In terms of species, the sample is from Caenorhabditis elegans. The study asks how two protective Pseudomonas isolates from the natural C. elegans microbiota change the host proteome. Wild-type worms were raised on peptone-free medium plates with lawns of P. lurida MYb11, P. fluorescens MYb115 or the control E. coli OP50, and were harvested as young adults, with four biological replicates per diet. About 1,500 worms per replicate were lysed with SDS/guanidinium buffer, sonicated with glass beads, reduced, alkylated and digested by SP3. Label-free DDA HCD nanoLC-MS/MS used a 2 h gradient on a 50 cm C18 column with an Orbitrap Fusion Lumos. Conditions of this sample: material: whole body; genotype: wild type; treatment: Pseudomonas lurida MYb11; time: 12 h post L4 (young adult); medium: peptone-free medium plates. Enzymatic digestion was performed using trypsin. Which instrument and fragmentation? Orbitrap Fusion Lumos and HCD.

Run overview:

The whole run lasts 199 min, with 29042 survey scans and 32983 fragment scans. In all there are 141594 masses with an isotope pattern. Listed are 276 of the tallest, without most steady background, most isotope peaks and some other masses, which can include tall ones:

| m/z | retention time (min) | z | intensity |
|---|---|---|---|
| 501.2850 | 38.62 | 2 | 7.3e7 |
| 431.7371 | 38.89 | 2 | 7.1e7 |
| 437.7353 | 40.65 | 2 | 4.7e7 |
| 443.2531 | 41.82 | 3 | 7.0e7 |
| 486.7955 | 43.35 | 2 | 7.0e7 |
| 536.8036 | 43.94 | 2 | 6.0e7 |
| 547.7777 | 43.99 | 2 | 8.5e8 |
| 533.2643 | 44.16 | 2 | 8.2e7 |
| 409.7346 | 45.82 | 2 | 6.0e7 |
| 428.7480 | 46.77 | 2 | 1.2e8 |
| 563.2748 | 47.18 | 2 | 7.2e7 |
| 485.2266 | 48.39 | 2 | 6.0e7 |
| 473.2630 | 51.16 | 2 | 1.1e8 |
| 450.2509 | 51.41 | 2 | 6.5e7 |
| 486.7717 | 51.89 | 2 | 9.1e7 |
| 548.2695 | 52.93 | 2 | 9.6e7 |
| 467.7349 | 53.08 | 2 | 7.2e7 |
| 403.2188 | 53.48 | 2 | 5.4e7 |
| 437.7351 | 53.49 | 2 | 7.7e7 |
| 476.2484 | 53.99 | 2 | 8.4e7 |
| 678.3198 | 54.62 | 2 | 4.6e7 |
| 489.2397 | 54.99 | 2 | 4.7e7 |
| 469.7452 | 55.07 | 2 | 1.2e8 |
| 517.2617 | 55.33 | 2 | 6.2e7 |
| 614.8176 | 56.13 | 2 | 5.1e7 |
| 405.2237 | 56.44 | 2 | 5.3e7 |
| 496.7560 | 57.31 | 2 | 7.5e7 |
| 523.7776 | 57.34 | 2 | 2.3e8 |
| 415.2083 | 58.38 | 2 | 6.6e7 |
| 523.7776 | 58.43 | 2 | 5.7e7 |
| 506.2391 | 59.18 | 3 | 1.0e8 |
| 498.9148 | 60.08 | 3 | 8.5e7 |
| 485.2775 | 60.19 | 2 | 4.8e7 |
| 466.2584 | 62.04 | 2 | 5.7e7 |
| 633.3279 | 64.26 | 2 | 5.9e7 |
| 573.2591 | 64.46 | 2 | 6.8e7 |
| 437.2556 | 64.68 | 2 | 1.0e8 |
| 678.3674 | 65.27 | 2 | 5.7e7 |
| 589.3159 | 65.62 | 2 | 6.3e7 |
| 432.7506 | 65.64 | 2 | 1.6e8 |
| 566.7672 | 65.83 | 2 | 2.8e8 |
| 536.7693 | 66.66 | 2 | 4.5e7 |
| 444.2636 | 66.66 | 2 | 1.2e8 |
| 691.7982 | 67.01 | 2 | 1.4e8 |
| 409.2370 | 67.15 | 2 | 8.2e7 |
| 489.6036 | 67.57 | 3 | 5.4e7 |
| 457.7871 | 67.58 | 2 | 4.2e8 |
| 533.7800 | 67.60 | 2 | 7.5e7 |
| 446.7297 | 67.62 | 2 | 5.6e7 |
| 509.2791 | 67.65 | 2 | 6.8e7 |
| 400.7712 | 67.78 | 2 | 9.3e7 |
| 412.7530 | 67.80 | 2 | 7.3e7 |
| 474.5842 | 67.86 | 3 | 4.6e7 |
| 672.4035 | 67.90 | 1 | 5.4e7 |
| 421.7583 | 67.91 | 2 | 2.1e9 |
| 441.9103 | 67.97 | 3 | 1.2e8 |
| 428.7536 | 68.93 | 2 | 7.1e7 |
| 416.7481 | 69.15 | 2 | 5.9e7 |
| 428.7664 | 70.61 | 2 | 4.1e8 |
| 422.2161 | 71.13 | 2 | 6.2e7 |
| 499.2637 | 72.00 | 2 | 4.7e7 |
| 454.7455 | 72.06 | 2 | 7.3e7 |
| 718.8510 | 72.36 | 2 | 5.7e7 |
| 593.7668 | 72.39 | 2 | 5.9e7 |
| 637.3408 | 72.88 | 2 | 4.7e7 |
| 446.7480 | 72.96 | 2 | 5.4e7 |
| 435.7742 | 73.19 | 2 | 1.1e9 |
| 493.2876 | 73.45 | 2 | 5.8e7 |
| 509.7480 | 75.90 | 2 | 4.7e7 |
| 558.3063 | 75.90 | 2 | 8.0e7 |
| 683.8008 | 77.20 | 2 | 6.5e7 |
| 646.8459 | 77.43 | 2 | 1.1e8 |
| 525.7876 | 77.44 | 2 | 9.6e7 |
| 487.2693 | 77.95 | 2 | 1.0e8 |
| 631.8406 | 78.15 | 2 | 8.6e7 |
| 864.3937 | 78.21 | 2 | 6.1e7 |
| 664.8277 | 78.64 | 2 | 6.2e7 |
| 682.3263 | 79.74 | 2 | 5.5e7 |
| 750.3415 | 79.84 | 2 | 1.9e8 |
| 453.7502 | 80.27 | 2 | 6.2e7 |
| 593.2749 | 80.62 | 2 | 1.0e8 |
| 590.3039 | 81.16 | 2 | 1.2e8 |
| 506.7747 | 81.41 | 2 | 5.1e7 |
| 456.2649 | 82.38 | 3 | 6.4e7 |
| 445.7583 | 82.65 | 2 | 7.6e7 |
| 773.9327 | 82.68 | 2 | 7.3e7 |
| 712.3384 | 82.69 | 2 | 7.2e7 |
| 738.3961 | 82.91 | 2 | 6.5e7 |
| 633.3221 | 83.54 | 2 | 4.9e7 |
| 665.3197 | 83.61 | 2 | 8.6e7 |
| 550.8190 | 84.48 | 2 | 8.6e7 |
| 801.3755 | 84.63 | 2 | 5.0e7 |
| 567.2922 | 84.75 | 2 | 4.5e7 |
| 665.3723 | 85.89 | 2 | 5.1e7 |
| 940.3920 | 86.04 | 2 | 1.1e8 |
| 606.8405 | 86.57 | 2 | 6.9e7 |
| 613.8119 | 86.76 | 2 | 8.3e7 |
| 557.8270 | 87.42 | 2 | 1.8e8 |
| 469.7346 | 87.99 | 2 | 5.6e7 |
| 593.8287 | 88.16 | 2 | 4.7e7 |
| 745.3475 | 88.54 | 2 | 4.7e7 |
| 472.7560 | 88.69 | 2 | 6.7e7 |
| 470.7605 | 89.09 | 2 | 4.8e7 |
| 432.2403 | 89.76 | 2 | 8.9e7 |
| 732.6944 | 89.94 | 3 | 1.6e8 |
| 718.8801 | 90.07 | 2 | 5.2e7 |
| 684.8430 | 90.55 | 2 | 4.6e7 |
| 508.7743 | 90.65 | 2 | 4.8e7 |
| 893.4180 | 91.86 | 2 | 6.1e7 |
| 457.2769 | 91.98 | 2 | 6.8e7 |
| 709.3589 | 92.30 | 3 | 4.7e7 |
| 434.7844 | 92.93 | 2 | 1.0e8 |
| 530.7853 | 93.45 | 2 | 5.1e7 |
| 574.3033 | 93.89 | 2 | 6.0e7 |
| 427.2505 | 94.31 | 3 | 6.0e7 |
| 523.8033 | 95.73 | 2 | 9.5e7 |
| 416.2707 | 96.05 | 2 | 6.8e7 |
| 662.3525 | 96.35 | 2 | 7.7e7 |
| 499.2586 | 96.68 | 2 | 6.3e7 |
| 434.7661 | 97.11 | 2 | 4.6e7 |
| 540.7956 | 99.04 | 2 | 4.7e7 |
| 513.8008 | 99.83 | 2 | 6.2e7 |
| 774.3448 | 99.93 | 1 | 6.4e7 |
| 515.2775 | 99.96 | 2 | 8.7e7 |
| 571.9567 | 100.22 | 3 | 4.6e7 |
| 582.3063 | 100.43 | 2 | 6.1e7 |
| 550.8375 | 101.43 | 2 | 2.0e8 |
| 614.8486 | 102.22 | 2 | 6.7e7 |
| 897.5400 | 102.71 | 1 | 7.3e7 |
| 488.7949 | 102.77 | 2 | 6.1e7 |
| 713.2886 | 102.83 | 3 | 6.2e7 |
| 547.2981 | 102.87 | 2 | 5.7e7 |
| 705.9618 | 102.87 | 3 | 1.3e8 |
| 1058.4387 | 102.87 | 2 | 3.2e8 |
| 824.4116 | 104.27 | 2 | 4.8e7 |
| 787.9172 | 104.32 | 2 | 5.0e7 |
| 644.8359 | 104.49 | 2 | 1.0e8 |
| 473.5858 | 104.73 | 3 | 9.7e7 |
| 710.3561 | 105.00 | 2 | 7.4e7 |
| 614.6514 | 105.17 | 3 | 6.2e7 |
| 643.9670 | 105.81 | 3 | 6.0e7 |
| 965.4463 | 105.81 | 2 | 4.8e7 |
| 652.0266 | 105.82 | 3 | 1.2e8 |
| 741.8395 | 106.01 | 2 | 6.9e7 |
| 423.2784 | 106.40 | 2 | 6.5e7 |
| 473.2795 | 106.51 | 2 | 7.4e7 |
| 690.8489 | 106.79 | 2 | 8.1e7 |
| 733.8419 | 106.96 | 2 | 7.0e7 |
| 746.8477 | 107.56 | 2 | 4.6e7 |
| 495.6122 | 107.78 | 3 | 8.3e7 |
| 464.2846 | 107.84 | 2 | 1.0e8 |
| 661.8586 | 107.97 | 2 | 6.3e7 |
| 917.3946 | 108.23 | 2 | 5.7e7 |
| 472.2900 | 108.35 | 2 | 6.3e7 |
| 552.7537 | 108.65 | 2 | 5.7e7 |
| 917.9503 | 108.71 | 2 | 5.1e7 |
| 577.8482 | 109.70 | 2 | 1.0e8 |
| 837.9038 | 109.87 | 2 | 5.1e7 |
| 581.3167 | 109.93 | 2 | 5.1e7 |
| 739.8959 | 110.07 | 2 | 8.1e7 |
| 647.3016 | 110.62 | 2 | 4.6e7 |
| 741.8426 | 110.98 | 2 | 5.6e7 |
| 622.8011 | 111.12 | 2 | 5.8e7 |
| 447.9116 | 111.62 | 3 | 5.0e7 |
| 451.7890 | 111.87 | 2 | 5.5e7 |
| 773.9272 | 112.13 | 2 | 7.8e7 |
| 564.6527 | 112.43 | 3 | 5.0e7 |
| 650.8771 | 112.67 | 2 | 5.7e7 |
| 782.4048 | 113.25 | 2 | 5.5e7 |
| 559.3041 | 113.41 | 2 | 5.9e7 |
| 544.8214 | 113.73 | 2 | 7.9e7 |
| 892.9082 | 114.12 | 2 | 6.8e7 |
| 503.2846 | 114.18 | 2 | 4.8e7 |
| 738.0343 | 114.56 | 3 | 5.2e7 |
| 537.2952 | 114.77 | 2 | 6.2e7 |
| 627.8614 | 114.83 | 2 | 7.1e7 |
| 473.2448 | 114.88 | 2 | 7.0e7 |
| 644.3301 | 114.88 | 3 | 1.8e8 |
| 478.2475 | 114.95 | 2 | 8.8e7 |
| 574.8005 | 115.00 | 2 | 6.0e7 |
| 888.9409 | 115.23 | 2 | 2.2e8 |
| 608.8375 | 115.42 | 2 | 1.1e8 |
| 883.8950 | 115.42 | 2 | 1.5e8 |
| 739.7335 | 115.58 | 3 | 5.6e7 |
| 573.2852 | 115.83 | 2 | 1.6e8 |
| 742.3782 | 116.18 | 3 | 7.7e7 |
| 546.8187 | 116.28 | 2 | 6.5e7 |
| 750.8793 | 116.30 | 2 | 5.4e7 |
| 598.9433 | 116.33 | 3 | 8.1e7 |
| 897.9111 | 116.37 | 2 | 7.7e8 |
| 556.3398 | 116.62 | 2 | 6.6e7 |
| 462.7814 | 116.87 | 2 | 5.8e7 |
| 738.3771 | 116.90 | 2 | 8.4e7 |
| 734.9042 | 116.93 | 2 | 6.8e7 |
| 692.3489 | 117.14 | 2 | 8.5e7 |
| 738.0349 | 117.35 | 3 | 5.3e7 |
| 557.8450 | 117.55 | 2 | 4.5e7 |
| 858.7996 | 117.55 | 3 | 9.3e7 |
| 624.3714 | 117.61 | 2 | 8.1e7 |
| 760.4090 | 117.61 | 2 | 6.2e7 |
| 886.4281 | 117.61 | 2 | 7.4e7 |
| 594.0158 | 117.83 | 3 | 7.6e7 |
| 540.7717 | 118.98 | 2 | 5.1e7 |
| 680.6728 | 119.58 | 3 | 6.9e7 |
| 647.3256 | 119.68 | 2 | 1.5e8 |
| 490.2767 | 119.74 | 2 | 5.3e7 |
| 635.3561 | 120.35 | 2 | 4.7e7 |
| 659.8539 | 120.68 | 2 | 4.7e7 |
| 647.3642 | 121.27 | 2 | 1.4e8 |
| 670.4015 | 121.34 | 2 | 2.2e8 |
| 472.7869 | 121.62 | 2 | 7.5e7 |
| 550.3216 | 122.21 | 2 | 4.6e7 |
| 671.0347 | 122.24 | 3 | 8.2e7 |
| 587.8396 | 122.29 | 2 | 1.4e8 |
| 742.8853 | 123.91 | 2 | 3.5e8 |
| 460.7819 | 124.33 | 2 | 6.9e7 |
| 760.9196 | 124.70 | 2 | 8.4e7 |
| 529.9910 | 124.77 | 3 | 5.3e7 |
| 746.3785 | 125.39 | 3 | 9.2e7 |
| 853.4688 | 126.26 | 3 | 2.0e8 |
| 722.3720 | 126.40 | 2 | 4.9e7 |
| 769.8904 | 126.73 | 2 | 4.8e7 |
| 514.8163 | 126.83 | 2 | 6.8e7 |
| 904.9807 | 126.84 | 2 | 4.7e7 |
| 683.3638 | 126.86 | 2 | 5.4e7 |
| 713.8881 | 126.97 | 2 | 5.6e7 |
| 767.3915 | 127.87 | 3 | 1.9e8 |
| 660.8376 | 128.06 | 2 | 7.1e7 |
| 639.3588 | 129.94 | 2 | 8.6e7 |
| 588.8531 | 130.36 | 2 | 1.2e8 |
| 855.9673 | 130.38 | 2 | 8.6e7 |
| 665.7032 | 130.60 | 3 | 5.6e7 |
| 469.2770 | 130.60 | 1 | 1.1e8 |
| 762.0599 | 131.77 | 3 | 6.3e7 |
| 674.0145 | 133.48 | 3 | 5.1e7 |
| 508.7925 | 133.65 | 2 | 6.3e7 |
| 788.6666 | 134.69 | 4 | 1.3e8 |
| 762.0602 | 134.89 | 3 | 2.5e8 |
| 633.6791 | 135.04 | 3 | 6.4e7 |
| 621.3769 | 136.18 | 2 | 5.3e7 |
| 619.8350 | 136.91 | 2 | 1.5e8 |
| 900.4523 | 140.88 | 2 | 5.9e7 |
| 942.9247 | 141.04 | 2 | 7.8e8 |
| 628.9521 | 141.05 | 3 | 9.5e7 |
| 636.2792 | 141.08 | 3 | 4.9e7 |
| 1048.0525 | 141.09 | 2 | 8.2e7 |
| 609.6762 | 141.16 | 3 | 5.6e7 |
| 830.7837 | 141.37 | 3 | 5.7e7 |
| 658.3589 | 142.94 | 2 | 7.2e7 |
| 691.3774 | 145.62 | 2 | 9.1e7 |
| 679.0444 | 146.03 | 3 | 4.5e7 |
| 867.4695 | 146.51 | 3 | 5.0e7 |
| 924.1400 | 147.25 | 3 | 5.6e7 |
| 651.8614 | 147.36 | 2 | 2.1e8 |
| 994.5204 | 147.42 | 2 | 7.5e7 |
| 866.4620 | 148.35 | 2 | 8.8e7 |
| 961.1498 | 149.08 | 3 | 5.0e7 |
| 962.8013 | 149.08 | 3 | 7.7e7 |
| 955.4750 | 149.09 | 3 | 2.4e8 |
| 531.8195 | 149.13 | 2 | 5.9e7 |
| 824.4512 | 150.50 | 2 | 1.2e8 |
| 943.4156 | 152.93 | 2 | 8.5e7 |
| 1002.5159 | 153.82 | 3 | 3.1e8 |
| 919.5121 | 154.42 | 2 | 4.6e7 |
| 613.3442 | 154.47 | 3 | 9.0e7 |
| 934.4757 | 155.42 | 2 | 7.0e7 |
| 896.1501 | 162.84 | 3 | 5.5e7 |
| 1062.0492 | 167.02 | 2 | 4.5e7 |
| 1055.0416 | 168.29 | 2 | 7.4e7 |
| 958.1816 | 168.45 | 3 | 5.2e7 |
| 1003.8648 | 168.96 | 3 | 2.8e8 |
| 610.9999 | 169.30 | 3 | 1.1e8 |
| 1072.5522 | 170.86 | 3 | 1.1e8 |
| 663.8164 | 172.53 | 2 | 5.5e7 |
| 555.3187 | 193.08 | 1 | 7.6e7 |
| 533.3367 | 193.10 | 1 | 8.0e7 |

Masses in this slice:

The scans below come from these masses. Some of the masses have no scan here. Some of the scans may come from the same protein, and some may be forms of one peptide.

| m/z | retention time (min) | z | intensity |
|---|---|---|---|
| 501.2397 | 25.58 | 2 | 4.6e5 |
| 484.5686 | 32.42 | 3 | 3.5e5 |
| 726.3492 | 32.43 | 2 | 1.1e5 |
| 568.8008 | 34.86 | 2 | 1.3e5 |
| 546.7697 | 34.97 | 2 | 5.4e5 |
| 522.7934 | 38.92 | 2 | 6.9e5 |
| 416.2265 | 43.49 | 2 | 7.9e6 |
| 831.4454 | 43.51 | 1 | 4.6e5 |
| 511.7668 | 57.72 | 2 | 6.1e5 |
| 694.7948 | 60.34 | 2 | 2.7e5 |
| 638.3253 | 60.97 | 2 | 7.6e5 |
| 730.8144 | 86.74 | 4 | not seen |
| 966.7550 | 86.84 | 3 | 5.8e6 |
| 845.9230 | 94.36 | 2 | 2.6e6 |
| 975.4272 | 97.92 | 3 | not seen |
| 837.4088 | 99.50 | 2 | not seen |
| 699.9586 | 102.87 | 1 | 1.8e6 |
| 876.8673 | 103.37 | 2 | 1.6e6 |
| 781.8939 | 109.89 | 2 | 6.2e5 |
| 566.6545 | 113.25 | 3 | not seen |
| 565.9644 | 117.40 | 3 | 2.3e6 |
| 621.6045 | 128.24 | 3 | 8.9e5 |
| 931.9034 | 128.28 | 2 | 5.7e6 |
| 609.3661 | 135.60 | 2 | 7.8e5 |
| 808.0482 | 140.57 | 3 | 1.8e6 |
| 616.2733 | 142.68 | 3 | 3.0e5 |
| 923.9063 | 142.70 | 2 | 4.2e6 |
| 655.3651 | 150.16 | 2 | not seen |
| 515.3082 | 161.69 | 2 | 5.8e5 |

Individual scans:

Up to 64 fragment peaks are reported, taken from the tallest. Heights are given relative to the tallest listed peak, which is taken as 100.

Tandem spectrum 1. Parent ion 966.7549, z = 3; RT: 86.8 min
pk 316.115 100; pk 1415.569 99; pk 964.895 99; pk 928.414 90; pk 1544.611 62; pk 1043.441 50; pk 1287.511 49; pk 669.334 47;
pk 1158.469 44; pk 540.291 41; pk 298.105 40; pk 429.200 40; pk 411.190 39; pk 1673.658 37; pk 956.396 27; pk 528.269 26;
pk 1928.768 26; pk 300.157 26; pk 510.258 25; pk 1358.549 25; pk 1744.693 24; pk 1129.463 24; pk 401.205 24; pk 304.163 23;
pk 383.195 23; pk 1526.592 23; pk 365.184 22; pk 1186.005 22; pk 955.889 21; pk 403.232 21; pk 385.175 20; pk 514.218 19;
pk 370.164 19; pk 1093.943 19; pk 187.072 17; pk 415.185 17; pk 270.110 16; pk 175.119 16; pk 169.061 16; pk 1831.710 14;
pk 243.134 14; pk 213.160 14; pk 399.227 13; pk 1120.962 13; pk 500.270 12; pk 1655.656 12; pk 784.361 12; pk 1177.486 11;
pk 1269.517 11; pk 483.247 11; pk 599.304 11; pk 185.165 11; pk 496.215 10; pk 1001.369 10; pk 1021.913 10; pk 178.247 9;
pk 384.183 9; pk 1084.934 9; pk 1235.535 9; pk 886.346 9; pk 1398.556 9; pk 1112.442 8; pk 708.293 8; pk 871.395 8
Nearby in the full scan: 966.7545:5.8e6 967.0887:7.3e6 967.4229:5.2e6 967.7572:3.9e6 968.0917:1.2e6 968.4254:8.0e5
Annotation: 175.119: y1; 304.163: y2; 403.232: y3; 540.291: y4; 669.334: y5; 784.361: y6; 871.395: y7; 928.414: y8; 1043.441: y9; 1158.469: y10; 1287.511: y11; 1358.549: y12; 1415.569: y13; 708.293: y13 2+; 1544.611: y14; 1673.658: y15; 1744.693: y16; 1928.768: y18; 964.895: y18 2+; 1021.913: y19 2+; 1093.943: y21 2+; 1129.463: y22 2+; 1186.005: y23 2+; 1235.535: y24 2+; 187.072: b2; 316.115: b3; 429.200: b4; 528.269: b5; 1398.556: y13-NH3; 1526.592: y14-H2O; 1655.656: y15-H2O; 955.889: y18-H2O 2+; 1084.934: y21-H2O 2+; 1177.486: y23-NH3 2+; 169.061: b2-H2O; 298.105: b3-H2O; 411.190: b4-H2O; 510.258: b5-H2O; 401.205: a4; 500.270: a5; 185.165: internal IV-CO; 213.160: internal IV; 243.134: internal EI; 300.157: internal GEI; 385.175: internal PSAE; 399.227: internal GEIV; 514.218: internal PSAEE; 956.396: y18-H2O 2+ 13C
Likeliest peptide: EGEIVLAGSNPSAEEGAEDDGSDEHVER (prob. 99%)
Source protein: Translationally-controlled tumor protein homolog (tct-1, Q93573)

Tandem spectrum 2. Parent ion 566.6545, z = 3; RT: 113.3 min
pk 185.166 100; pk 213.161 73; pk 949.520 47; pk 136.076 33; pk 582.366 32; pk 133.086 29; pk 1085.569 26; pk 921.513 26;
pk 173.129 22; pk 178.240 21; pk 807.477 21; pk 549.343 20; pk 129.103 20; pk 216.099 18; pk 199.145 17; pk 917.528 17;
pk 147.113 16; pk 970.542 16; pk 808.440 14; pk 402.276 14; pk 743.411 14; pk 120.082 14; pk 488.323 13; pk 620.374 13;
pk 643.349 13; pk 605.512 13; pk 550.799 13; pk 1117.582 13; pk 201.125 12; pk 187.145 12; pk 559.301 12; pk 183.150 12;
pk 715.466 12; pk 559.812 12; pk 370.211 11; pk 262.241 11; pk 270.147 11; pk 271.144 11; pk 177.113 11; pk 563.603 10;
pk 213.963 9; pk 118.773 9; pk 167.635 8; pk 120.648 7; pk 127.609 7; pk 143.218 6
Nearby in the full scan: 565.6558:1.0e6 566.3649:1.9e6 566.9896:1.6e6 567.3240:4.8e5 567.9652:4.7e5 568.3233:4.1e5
Annotation: 147.113: y1; 807.477: y7; 970.542: y8; 1085.569: y9; 643.349: y11 2+; 743.411: y13 2+; 213.161: b2; 129.103: y1-H2O; 185.166: a2; 136.076: immonium Y
Likeliest peptide: IVVTSLDYAQYIGKK (prob. 90%)
Source protein: DUF19 domain-containing protein (CELE_F55B11.2, O17891)

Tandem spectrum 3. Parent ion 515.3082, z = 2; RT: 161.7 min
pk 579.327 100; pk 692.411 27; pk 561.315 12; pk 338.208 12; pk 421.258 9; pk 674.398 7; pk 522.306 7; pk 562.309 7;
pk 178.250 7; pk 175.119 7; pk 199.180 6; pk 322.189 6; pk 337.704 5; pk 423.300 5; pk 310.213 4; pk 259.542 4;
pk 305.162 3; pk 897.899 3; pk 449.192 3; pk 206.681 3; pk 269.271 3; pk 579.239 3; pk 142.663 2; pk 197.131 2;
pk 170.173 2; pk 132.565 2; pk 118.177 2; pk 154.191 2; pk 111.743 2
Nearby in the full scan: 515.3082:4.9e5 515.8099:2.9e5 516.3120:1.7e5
Annotation: 175.119: y1; 322.189: y2; 421.258: y3; 522.306: y4; 579.327: y5; 692.411: y6; 338.208: b3; 305.162: y2-NH3; 561.315: y5-H2O; 674.398: y6-H2O; 337.704: y6-H2O 2+; 197.131: a2; 310.213: a3
Likeliest peptide: [Gln->pyro-Glu]-QLLIGTVFR (prob. 99%)
Source protein: Arylesterase (poml-4, Q2V071)

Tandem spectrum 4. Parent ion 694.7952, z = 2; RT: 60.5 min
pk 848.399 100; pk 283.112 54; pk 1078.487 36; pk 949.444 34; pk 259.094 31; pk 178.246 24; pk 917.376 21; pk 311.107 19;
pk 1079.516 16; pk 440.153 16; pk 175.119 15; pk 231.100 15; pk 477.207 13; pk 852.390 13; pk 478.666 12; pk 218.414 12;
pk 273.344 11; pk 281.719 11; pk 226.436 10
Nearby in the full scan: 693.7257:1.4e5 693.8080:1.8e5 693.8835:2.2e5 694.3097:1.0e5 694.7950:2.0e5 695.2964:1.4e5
Annotation: 175.119: y1; 848.399: y7; 949.444: y8; 1078.487: y9; 311.107: b2; 440.153: b3; 283.112: a2; 231.100: internal ET
Likeliest peptide: M[Oxidation]YETPSC[Carbamidomethyl]TIDR (prob. 90%)
Source protein: DUF19 domain-containing protein (CELE_F55B11.2, O17891)

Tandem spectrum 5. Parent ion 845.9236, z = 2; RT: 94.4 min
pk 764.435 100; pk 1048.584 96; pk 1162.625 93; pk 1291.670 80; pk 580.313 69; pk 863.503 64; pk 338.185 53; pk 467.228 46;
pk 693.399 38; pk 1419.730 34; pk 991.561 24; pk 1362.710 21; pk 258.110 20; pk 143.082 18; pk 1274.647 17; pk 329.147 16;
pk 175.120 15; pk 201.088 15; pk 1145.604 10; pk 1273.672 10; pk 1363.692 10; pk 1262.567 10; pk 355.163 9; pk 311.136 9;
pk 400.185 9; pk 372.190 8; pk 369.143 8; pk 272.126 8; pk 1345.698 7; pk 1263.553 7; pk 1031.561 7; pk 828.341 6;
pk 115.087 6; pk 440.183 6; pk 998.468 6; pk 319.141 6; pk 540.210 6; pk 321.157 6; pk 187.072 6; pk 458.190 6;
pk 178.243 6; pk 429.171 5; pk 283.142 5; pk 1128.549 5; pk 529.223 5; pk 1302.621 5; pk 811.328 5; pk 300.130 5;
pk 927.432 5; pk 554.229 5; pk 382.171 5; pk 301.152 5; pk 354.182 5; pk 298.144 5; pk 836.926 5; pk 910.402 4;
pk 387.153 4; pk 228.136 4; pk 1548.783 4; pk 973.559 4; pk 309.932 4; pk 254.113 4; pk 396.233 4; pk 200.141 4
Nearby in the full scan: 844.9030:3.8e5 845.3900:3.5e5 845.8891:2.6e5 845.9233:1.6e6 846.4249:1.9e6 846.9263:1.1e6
Annotation: 175.120: y1; 338.185: y2; 467.228: y3; 580.313: y4; 693.399: y5; 764.435: y6; 863.503: y7; 991.561: y8; 1048.584: y9; 1162.625: y10; 1291.670: y11; 1362.710: y12; 1419.730: y13; 1548.783: y14; 143.082: b2; 272.126: b3; 329.147: b4; 400.185: b5; 529.223: b6; 927.432: b10; 998.468: b11; 321.157: y2-NH3; 973.559: y8-H2O; 1031.561: y9-NH3; 1145.604: y10-NH3; 1273.672: y11-H2O; 1274.647: y11-NH3; 254.113: b3-H2O; 311.136: b4-H2O; 382.171: b5-H2O; 811.328: b9-NH3; 910.402: b10-NH3; 115.087: a2; 301.152: a4; 372.190: a5; 836.926: precursor-H2O 2+; 187.072: internal EG; 200.141: internal QV-CO; 201.088: internal AE; 228.136: internal QV; 258.110: internal AEG; 300.130: internal NGQ; 387.153: internal EGAE
Likeliest peptide: AAEGAENGQVAIIEYR (prob. 99%)
Source protein: Translationally-controlled tumor protein homolog (tct-1, Q93573)

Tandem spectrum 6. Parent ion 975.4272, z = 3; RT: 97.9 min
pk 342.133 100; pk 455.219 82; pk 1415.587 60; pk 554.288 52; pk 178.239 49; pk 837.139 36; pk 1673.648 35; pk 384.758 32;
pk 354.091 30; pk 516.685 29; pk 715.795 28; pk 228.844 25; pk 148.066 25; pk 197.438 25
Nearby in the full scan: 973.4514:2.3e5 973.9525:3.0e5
Annotation: 1415.587: y13; 342.133: b3; 455.219: b4; 554.288: b5
Likeliest peptide: [Delta:H(2)C(2)]-EGEIVLAGSNPSAEEGAEDDGSDEHVER (prob. 40%)
Source protein: Translationally-controlled tumor protein homolog (tct-1, Q93573), if the peptide is right

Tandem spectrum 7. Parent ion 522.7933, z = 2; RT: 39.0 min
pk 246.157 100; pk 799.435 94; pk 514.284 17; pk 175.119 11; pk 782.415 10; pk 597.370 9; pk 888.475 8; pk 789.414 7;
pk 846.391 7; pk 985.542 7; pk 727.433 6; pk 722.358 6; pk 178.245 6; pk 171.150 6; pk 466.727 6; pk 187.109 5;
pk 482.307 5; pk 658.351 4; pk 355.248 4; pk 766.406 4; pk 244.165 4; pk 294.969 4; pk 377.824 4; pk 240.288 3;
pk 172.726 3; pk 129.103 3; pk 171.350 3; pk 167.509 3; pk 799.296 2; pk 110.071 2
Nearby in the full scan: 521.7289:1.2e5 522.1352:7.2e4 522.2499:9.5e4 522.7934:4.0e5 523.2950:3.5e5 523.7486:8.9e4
Annotation: 175.119: y1; 246.157: y2; 789.414: y7; 888.475: y8; 355.248: b3; 597.370: b5; 799.435: b7; 782.415: b7-NH3; 514.284: precursor-NH3 2+
Likeliest peptide: RVVLESDAR (prob. 99%)
Source protein: Ras-related protein Rab-35 (rab-35, Q9U2C3)

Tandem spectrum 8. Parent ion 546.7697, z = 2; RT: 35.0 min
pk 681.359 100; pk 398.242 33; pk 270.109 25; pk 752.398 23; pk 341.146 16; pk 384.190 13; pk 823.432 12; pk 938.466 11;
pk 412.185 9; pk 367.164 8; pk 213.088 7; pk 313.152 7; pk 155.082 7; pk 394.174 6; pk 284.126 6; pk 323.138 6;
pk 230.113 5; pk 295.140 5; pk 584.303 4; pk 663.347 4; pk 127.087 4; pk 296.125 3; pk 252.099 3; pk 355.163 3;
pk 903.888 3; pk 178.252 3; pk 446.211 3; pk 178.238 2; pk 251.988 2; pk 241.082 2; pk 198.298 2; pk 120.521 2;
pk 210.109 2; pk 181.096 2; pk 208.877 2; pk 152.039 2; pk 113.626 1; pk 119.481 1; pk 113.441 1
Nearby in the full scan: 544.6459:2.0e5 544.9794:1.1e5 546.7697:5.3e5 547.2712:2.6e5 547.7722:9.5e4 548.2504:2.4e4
Annotation: 398.242: y4; 584.303: y6; 681.359: y7; 752.398: y8; 823.432: y9; 938.466: y10; 155.082: b2; 270.109: b3; 341.146: b4; 412.185: b5; 663.347: y7-H2O; 252.099: b3-H2O; 323.138: b4-H2O; 394.174: b5-H2O; 127.087: a2; 313.152: a4; 384.190: a5; 213.088: internal PD; 284.126: internal PDA; 355.163: internal PDAA
Likeliest peptide: GPDAAPGEPGPK (prob. 99%)
Source protein: Nematode cuticle collagen N-terminal domain-containing protein (dpy-4, O62432)

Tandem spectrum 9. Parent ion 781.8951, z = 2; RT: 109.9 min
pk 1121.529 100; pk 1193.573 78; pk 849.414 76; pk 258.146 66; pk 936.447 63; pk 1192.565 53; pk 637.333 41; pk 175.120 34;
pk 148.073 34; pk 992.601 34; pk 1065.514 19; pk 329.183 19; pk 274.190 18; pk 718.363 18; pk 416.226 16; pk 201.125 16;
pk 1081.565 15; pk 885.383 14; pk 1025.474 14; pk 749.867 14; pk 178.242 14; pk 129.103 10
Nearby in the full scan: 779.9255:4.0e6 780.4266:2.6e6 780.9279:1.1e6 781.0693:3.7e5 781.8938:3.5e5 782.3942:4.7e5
Annotation: 175.120: y1; 274.190: y2; 637.333: y5; 849.414: y7; 936.447: y8; 1121.529: y10; 1192.565: y11; 258.146: b3; 1193.573: y11 13C
Likeliest peptide: SGLLAGQSPDFSEVR (prob. 99%)
Source protein: Histone-lysine N-methyltransferase set-26 (set-26, Q9U263) (or a close relative)

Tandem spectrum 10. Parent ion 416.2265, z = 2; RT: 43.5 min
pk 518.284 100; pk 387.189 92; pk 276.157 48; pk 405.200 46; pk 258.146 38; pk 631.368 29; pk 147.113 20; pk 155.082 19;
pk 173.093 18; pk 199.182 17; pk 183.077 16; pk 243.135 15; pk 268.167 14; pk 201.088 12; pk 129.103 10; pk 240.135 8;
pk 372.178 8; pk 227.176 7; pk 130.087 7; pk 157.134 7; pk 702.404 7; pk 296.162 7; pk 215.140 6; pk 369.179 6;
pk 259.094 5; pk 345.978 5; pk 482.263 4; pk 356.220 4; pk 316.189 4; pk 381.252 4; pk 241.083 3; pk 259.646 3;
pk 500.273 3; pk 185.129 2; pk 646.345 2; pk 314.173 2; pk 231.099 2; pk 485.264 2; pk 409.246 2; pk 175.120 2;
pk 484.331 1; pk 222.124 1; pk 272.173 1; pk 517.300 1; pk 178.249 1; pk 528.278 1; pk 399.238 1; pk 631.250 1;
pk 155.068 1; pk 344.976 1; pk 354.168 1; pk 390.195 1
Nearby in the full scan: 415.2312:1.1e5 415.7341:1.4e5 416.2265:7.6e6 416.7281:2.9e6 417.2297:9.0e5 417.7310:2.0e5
Annotation: 147.113: y1; 276.157: y2; 405.200: y3; 518.284: y4; 259.646: y4 2+; 631.368: y5; 316.189: y5 2+; 702.404: y6; 201.088: b2; 314.173: b3; 129.103: y1-H2O; 130.087: y1-NH3; 258.146: y2-H2O; 387.189: y3-H2O; 500.273: y4-H2O; 183.077: b2-H2O; 296.162: b3-H2O; 409.246: b4-H2O; 173.093: a2; 157.134: internal AI-CO; 185.129: internal AI; 199.182: internal II-CO; 215.140: internal IE-CO; 227.176: internal II; 231.099: internal EE-CO; 241.083: internal EE-H2O; 243.135: internal IE; 259.094: internal EE; 354.168: internal IEE-H2O; 356.220: internal IIE; 372.178: internal IEE; 485.264: internal IIEE
Likeliest peptide: EAIIEEK (prob. 99%)
Source protein: Translationally-controlled tumor protein homolog (tct-1, Q93573)

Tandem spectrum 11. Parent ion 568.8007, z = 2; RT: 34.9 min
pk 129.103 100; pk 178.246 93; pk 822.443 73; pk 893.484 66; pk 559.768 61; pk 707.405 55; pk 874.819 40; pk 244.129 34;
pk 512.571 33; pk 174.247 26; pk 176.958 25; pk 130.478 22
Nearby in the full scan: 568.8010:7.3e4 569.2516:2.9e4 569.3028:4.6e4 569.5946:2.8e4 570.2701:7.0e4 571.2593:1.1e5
Annotation: 707.405: y6; 822.443: y7; 893.484: y8; 244.129: b2; 129.103: y1-H2O
Likeliest peptide: DKADVDAFKK (prob. 90%)
Source protein: Translationally-controlled tumor protein homolog (tct-1, Q93573)

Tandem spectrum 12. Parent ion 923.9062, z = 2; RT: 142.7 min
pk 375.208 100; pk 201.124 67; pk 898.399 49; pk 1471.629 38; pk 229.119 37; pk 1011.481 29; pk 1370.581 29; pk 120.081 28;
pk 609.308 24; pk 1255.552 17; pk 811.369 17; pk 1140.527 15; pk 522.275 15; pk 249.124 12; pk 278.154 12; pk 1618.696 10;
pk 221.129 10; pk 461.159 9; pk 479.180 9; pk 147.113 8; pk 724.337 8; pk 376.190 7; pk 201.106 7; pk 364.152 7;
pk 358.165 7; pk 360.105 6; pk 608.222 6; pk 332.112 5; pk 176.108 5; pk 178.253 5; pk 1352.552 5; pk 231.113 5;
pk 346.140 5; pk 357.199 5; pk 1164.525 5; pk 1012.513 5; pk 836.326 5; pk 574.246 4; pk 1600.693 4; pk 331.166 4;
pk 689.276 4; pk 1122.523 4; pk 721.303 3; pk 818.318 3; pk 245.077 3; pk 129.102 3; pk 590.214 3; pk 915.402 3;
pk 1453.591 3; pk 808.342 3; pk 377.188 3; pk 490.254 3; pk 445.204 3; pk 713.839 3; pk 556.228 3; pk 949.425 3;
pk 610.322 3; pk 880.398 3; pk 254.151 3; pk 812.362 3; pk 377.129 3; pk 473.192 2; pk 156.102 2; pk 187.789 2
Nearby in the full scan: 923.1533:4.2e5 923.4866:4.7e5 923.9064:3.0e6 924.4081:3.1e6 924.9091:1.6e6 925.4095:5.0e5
Annotation: 147.113: y1; 278.154: y2; 375.208: y3; 522.275: y4; 609.308: y5; 724.337: y6; 811.369: y7; 898.399: y8; 1011.481: y9; 1140.527: y10; 1255.552: y11; 1370.581: y12; 1471.629: y13; 1618.696: y14; 229.119: b2; 376.190: b3; 836.326: b7; 949.425: b8; 129.102: y1-H2O; 357.199: y3-H2O; 880.398: y8-H2O; 1122.523: y10-H2O; 1600.693: y14-H2O; 574.246: b5-H2O; 689.276: b6-H2O; 818.318: b7-H2O; 201.124: a2; 808.342: a7; 915.402: precursor-NH3 2+; 221.129: internal FT-CO; 231.113: internal FT-H2O; 245.077: internal DE; 249.124: internal FT; 332.112: internal TDD; 346.140: internal FTD-H2O; 358.165: internal DEL; 360.105: internal DDE; 364.152: internal FTD; 377.129: internal SSDS; 473.192: internal DDEL; 479.180: internal FTDD; 120.081: immonium F
Likeliest peptide: DIFTDDELSSDSFPMK (prob. 99%)
Source protein: Translationally-controlled tumor protein homolog (tct-1, Q93573)

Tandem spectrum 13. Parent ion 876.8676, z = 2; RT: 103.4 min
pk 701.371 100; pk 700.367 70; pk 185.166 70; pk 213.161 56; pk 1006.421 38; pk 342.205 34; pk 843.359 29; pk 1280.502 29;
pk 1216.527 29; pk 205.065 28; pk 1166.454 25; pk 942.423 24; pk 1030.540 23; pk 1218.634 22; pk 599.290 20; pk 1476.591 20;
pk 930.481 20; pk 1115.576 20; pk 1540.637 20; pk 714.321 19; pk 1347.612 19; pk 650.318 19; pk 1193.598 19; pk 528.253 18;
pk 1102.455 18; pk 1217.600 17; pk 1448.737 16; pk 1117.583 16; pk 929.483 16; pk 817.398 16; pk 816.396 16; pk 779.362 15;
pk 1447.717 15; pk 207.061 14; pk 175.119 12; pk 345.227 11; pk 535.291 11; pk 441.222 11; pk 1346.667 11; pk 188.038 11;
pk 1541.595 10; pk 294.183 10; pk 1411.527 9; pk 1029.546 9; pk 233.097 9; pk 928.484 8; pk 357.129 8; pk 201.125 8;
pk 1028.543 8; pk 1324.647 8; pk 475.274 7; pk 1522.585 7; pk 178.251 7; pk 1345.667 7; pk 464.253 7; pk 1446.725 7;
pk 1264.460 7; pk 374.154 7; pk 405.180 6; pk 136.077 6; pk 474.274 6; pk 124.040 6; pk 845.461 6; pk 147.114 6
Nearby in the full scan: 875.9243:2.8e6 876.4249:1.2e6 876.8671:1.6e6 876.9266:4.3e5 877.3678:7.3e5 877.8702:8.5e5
Annotation: 147.114: y1; 294.183: y2; 441.222: y3; 528.253: y4; 599.290: y5; 714.321: y6; 843.359: y7; 1006.421: y8; 1166.454: y9; 1280.502: y10; 1411.527: y11; 213.161: b2; 342.205: b3; 464.253: y4-CH4SO; 535.291: y5-CH4SO; 650.318: y6-CH4SO; 779.362: y7-CH4SO; 942.423: y8-CH4SO; 1102.455: y9-CH4SO; 1476.591: y12-CH4SO; 1522.585: y12-H2O; 185.166: a2; 136.077: immonium Y
Likeliest peptide: LVEMNC[Carbamidomethyl]YEDASM[Oxidation]FK (prob. 99%)
Source protein: Translationally-controlled tumor protein homolog (tct-1, Q93573)

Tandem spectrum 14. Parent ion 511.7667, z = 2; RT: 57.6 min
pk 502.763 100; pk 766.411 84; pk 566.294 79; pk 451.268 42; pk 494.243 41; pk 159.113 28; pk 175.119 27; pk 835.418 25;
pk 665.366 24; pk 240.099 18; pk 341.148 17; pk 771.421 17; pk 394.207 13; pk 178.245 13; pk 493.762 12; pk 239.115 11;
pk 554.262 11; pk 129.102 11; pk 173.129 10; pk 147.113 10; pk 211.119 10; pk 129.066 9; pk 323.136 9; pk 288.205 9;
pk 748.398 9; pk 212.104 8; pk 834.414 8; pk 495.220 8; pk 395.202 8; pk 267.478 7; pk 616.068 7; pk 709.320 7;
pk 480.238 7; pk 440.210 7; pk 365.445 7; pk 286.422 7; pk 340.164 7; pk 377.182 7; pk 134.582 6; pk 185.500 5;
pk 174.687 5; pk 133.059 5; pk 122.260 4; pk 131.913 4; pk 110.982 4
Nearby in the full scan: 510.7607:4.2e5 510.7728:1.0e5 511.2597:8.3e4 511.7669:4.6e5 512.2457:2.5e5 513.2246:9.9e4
Annotation: 175.119: y1; 288.205: y2; 451.268: y3; 566.294: y4; 665.366: y5; 766.411: y6; 748.398: y6-H2O; 239.115: b2-H2O; 240.099: b2-NH3; 340.164: b3-H2O; 341.148: b3-NH3; 440.210: b4-NH3; 554.262: b5-H2O; 502.763: precursor-H2O 2+
Likeliest peptide: QQTVDYIR (prob. 99%)
Source protein: Thioredoxin domain-containing protein 9 (txdc-9, Q11183)

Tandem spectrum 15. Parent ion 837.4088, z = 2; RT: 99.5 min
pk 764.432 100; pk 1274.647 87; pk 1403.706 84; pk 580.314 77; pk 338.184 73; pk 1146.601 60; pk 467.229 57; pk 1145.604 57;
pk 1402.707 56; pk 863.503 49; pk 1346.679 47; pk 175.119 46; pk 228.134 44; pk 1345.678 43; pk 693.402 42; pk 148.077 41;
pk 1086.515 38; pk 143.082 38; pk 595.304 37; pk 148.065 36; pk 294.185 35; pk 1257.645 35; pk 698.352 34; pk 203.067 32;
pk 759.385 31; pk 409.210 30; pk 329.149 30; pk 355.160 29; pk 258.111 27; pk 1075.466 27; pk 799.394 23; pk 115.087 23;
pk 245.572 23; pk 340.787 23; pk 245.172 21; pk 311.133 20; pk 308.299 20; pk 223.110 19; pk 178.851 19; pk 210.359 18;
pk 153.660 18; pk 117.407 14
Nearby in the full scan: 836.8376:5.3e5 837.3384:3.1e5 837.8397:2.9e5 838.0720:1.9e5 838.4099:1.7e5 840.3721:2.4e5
Relative to scan 5, this peptide measures about 17.03 Da lighter. The peaks in common include scan 5's b4, y1, y2, y3, y4, y5, y6 and y7. Shifted by that mass: scan 5's y10 to 1145.604, y11 to 1274.647, y12 to 1345.678, y13 to 1402.707.
Annotation: 175.119: y1; 338.184: y2; 467.229: y3; 580.314: y4; 693.402: y5; 764.432: y6; 863.503: y7; 1145.604: y10; 1274.647: y11; 1345.678: y12; 1402.707: y13; 143.082: b2; 329.149: b4; 311.133: b4-H2O; 115.087: a2; 228.134: internal QV; 258.111: internal AEG; 1146.601: y10 13C; 1346.679: y12 13C; 1403.706: y13 13C
Likeliest peptide: AAEGAEN[Ammonia-loss]GQVAIIEYR (prob. 50%) / AAEGAENGQ[Ammonia-loss]VAIIEYR (prob. 20%)
Too few site-determining ions to place the modification firmly.
Source protein: Translationally-controlled tumor protein homolog (tct-1, Q93573), if the peptide is right

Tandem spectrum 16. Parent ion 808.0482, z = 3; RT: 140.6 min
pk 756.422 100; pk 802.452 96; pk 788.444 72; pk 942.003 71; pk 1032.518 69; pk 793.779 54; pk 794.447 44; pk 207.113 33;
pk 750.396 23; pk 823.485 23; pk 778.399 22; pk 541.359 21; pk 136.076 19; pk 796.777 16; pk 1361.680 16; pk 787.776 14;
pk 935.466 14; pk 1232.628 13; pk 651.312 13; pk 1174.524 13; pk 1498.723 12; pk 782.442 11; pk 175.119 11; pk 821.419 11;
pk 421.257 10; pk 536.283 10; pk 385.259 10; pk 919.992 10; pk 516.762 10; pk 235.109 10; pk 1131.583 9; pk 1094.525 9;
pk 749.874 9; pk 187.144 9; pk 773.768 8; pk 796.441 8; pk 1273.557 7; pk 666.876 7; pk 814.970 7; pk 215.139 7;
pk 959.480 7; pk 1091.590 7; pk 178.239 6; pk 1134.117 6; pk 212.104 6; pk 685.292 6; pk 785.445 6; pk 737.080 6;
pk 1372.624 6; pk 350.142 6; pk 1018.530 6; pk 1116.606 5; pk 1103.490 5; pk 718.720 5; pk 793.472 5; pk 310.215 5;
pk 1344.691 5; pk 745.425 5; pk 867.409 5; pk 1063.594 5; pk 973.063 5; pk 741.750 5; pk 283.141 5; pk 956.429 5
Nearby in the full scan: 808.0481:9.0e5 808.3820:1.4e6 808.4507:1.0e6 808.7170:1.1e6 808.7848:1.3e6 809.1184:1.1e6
Annotation: 175.119: y1; 421.257: y3; 536.283: y4; 651.312: y5; 821.419: y7; 935.466: y8; 1032.518: y9; 516.762: y9 2+; 1131.583: y10; 1232.628: y11; 1361.680: y12; 1498.723: y13; 749.874: y13 2+; 1094.525: y20 2+; 235.109: b2; 350.142: b3; 1273.557: b12-H2O; 1372.624: b13-H2O; 207.113: a2; 283.141: internal PNA; 136.076: immonium Y
Likeliest peptide: AYDGVGDFVHETVPNAVDDFVR (prob. 99%)
Source protein: Reticulon-like protein (ret-1, G5EDI2)

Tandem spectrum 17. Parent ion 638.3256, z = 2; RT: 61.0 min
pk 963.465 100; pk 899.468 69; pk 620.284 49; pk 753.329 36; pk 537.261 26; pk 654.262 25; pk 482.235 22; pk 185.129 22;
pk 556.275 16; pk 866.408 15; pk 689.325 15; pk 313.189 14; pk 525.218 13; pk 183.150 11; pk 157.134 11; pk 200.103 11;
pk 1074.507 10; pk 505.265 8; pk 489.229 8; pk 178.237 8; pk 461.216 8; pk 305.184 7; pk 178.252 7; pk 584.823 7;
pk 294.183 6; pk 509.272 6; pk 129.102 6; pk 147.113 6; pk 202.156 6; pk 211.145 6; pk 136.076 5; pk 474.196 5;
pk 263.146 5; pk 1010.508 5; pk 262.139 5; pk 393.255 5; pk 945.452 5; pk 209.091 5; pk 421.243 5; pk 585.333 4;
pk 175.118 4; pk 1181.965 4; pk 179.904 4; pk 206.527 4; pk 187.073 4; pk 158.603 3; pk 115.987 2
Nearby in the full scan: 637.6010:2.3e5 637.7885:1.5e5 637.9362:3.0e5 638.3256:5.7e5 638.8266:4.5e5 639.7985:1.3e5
Annotation: 147.113: y1; 525.218: y4; 654.262: y5; 753.329: y6; 866.408: y7; 963.465: y8; 482.235: y8 2+; 185.129: b2; 313.189: b3; 129.102: y1-H2O; 461.216: y4-CH4SO; 899.468: y8-CH4SO; 945.452: y8-H2O; 1074.507: y9-NH3; 537.261: y9-H2O 2+; 157.134: a2; 183.150: internal PI-CO; 200.103: internal AQ; 211.145: internal PI
Likeliest peptide: IAQPIVEC[Carbamidomethyl]M[Oxidation]AK (prob. 99%)
Source protein: DUF19 domain-containing protein (CELE_F55B11.2, O17891)

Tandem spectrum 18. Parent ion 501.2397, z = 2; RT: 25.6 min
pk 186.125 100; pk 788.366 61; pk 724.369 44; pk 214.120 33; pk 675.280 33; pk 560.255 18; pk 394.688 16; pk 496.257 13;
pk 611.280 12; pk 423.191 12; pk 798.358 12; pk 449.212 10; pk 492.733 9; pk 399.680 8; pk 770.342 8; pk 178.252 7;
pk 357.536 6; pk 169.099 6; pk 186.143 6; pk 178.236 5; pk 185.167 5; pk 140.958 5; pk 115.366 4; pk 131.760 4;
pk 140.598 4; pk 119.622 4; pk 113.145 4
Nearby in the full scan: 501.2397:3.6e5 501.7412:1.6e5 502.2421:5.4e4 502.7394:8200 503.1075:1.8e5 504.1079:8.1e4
Annotation: 423.191: y3; 560.255: y4; 675.280: y5; 788.366: y6; 394.688: y6 2+; 214.120: b2; 496.257: y4-CH4SO; 611.280: y5-CH4SO; 724.369: y6-CH4SO; 186.125: a2; 492.733: precursor-NH3 2+
Likeliest peptide: NVIDHM[Oxidation]EK (prob. 99%)
Source protein: Translationally-controlled tumor protein homolog (tct-1, Q93573)

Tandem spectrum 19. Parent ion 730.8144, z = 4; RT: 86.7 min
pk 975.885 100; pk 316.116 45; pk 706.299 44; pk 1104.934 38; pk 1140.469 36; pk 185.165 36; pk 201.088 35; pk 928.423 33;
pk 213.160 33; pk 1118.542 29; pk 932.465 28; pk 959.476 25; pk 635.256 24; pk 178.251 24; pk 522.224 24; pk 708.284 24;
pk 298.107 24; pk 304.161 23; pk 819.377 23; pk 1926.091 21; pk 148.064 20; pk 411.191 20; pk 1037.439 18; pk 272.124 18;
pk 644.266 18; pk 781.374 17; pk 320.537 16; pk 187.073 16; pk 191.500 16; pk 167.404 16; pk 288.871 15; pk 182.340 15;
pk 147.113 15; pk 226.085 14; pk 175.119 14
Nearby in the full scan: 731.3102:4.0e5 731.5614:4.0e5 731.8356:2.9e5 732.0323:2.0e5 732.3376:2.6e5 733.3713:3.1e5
Annotation: 175.119: y1; 304.161: y2; 928.423: y8; 522.224: y9 2+; 644.266: y11 2+; 708.284: y13 2+; 975.885: y18 2+; 1104.934: y21 2+; 1140.469: y22 2+; 187.073: b2; 316.116: b3; 635.256: y11-H2O 2+; 298.107: b3-H2O; 411.191: b4-H2O; 185.165: internal IV-CO; 201.088: internal AE; 213.160: internal IV
Likeliest peptide: EGEIVLAGSNPSAEEGAEDDGSDEHVER plus a sodium ion in place of a proton (+21.982 Da), site not determined (prob. 40%)
Source protein: Translationally-controlled tumor protein homolog (tct-1, Q93573), if the peptide is right

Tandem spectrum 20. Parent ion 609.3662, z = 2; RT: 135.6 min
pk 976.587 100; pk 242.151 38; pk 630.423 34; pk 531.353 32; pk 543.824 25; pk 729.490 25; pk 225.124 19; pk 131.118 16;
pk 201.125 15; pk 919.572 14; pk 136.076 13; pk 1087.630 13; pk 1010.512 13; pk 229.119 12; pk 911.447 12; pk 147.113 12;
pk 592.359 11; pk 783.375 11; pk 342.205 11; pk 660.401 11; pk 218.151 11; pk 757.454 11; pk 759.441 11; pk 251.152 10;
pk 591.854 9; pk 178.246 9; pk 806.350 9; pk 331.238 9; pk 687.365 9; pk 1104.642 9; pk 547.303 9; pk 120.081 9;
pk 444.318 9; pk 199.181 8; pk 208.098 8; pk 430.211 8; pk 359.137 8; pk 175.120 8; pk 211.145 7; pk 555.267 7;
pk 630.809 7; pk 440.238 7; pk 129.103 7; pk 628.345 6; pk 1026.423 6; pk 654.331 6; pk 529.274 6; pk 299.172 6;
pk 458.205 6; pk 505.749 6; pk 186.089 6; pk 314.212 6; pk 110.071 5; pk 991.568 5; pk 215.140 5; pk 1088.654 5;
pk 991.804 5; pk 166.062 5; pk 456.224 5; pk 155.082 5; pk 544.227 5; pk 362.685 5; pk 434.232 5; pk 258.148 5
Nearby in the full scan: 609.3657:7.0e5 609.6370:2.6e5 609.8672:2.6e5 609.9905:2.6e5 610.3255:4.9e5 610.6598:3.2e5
Annotation: 147.113: y1; 218.151: y2; 331.238: y3; 444.318: y4; 531.353: y5; 630.423: y6; 729.490: y7; 919.572: y8; 976.587: y9; 1104.642: y10; 242.151: b2; 299.172: b3; 129.103: y1-H2O; 201.125: y2-NH3; 314.212: y3-NH3; 1087.630: y10-NH3; 543.824: y10-H2O 2+; 225.124: b2-NH3; 186.089: internal QG
Likeliest peptide: IQGW[Trp->Kynurenin]VVSLLAK (prob. 90%)
Source protein: Translationally-controlled tumor protein homolog (tct-1, Q93573)

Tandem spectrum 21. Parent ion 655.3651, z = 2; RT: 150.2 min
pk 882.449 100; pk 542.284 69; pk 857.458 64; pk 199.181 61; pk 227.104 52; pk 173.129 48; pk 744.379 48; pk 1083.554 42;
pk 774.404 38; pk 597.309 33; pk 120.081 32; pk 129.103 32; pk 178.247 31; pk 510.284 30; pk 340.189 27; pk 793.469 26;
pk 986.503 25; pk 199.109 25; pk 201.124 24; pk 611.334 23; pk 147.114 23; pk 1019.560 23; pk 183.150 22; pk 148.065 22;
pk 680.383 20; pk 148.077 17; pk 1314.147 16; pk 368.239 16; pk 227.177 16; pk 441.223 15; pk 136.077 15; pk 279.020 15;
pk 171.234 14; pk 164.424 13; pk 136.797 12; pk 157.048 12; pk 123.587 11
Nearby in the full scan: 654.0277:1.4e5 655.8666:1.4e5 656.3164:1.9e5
Annotation: 147.114: y1; 441.223: y3; 597.309: y5; 744.379: y6; 857.458: y7; 986.503: y8; 1083.554: y9; 542.284: y9 2+; 227.177: b2; 129.103: y1-H2O; 680.383: y6-CH4SO; 793.469: y7-CH4SO; 1019.560: y9-CH4SO; 510.284: y9-CH4SO 2+; 199.181: a2; 340.189: internal IPE; 120.081: immonium F
Likeliest peptide: LIPELFGVFM[Oxidation]K (prob. 99%)
Source protein: Long chain fatty acid elongase 2 (elo-2, Q9XVQ9)

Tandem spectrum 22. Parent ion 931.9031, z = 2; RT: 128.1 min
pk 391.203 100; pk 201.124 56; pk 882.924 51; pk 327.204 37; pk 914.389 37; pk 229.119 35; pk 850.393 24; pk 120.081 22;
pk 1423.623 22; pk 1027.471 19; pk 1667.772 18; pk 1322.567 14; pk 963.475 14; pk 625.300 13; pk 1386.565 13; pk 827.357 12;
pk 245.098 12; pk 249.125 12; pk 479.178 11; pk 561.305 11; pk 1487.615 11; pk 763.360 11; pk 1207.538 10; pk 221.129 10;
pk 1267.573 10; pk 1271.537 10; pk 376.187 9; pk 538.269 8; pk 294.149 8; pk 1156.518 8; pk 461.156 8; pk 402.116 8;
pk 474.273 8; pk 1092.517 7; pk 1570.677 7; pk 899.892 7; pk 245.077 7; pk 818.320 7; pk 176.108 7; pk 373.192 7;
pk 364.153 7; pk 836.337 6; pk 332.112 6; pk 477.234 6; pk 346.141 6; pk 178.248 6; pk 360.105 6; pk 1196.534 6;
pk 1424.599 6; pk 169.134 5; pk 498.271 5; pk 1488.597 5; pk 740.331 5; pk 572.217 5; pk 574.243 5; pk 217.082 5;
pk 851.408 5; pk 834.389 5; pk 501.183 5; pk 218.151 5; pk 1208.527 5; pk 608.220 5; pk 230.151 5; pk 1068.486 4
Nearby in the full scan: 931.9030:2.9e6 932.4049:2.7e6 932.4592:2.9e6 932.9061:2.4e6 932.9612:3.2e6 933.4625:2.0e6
Relative to scan 12, the neutral mass is about 15.99 Da heavier. The peaks in common include that scan's b2, b3 and b7. Moved by the same mass: scan 12's y2 to 294.149, y3 to 391.203, y4 to 538.269, y5 to 625.300, y6 to 740.331.
Annotation: 294.149: y2; 391.203: y3; 538.269: y4; 625.300: y5; 740.331: y6; 827.357: y7; 914.389: y8; 1027.471: y9; 1156.518: y10; 1271.537: y11; 1386.565: y12; 1487.615: y13; 229.119: b2; 376.187: b3; 477.234: b4; 836.337: b7; 230.151: y2-CH4SO; 327.204: y3-CH4SO; 373.192: y3-H2O; 474.273: y4-CH4SO; 561.305: y5-CH4SO; 763.360: y7-CH4SO; 850.393: y8-CH4SO; 963.475: y9-CH4SO; 1092.517: y10-CH4SO; 1207.538: y11-CH4SO; 1322.567: y12-CH4SO; 1423.623: y13-CH4SO; 574.243: b5-H2O; 818.320: b7-H2O; 201.124: a2; 217.082: internal TD; 221.129: internal FT-CO; 245.077: internal DE; 245.098: internal PM[Oxidation]; 249.125: internal FT; 360.105: internal DDE; 479.178: internal FTDD; 120.081: immonium F
Likeliest peptide: DIFTDDELSSDSFPM[Oxidation]K (prob. 99%)
Source protein: Translationally-controlled tumor protein homolog (tct-1, Q93573)
Looks chimeric with: VPPFGVAQDAETAFSEAK [z=2] - 218.151: y2; 498.271: b5; 1068.486: y10; 1196.534: y11; 1267.573: y12

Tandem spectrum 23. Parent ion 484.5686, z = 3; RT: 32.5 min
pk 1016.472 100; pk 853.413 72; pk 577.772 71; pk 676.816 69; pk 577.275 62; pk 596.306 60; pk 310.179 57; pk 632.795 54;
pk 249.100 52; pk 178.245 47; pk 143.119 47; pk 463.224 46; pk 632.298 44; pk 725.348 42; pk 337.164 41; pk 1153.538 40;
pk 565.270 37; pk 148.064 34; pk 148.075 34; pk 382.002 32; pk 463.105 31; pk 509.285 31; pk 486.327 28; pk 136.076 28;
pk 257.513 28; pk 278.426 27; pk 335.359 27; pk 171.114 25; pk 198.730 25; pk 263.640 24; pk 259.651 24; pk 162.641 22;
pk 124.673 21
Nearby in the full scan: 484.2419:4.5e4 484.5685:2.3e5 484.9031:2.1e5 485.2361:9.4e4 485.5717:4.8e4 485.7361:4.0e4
Annotation: 310.179: y2; 596.306: y5; 725.348: y6; 853.413: y7; 1016.472: y8; 1153.538: y9; 577.275: y9 2+; 676.816: y11 2+; 171.114: b2; 632.298: y10-H2O 2+; 632.795: y10-NH3 2+; 143.119: a2; 337.164: internal AQH; 136.076: immonium Y; 577.772: y9 2+ 13C
Likeliest peptide: VAQHYQESAQYK (prob. 99%)
Source protein: Protein jagunal homolog (K05C4.2, Q9XUU9)

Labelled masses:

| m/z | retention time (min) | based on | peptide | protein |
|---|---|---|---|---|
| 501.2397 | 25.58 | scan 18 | NVIDHM[Oxidation]EK | tct-1 |
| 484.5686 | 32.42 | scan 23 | VAQHYQESAQYK | K05C4.2 |
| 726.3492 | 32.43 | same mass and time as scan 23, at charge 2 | VAQHYQESAQYK | K05C4.2 |
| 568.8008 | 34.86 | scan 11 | DKADVDAFKK | tct-1 |
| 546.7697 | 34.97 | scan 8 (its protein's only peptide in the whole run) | GPDAAPGEPGPK | dpy-4 (rests on one peptide) |
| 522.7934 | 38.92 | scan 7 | RVVLESDAR | rab-35 |
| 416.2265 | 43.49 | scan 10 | EAIIEEK | tct-1 |
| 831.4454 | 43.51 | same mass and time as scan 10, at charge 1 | EAIIEEK | tct-1 |
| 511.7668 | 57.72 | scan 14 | QQTVDYIR | txdc-9 |
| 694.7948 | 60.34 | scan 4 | M[Oxidation]YETPSC[Carbamidomethyl]TIDR | DUF19 domain-containing protein (O17891) |
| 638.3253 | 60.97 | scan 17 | IAQPIVEC[Carbamidomethyl]M[Oxidation]AK | DUF19 domain-containing protein (O17891) |
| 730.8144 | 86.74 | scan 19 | EGEIVLAGSNPSAEEGAEDDGSDEHVER and a sodium ion in place of a proton (+21.982 Da), position not fixed by the fragments (only a guess) | tct-1, if the peptide is right |
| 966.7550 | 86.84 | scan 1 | EGEIVLAGSNPSAEEGAEDDGSDEHVER | tct-1 |
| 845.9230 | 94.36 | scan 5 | AAEGAENGQVAIIEYR | tct-1 |
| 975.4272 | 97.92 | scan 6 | [Delta:H(2)C(2)]-EGEIVLAGSNPSAEEGAEDDGSDEHVER (only a guess) | tct-1, if the peptide is right |
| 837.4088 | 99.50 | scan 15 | AAEGAEN[Ammonia-loss]GQVAIIEYR (uncertain) | tct-1, if the peptide is right |
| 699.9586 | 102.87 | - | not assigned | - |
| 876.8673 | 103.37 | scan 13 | LVEMNC[Carbamidomethyl]YEDASM[Oxidation]FK | tct-1 |
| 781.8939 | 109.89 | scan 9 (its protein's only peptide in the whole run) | SGLLAGQSPDFSEVR | set-26 (or a close relative) (rests on one peptide) |
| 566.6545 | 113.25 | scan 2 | IVVTSLDYAQYIGKK | DUF19 domain-containing protein (O17891) |
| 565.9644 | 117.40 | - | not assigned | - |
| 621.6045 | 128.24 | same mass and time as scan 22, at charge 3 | DIFTDDELSSDSFPM[Oxidation]K | tct-1 |
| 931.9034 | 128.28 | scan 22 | DIFTDDELSSDSFPM[Oxidation]K | tct-1 |
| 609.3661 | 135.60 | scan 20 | IQGW[Trp->Kynurenin]VVSLLAK | tct-1 |
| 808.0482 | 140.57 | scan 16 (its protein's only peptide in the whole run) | AYDGVGDFVHETVPNAVDDFVR | ret-1 (rests on one peptide) |
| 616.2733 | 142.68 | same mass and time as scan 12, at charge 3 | DIFTDDELSSDSFPMK | tct-1 |
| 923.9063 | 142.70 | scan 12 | DIFTDDELSSDSFPMK | tct-1 |
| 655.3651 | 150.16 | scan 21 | LIPELFGVFM[Oxidation]K | elo-2 |
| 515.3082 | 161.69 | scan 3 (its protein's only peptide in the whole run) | [Gln->pyro-Glu]-QLLIGTVFR | poml-4 (rests on one peptide) |

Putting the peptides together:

- Scans 1, 5, 10, 11, 12, 13, 18, 20 and 22: 8 peptides of Translationally-controlled tumor protein homolog (tct-1, Q93573). These scans cover residues 6-21, 39-66, 76-89, 98-105, 109-118, 120-130, 144-159 and 174-180 of its 181 residues. Scans 6, 15 and 19 may belong here too.
- Scans 2, 4 and 17: 3 peptides of DUF19 domain-containing protein (CELE_F55B11.2, O17891). These scans cover residues 100-114, 159-169 and 171-181 of its 220 residues.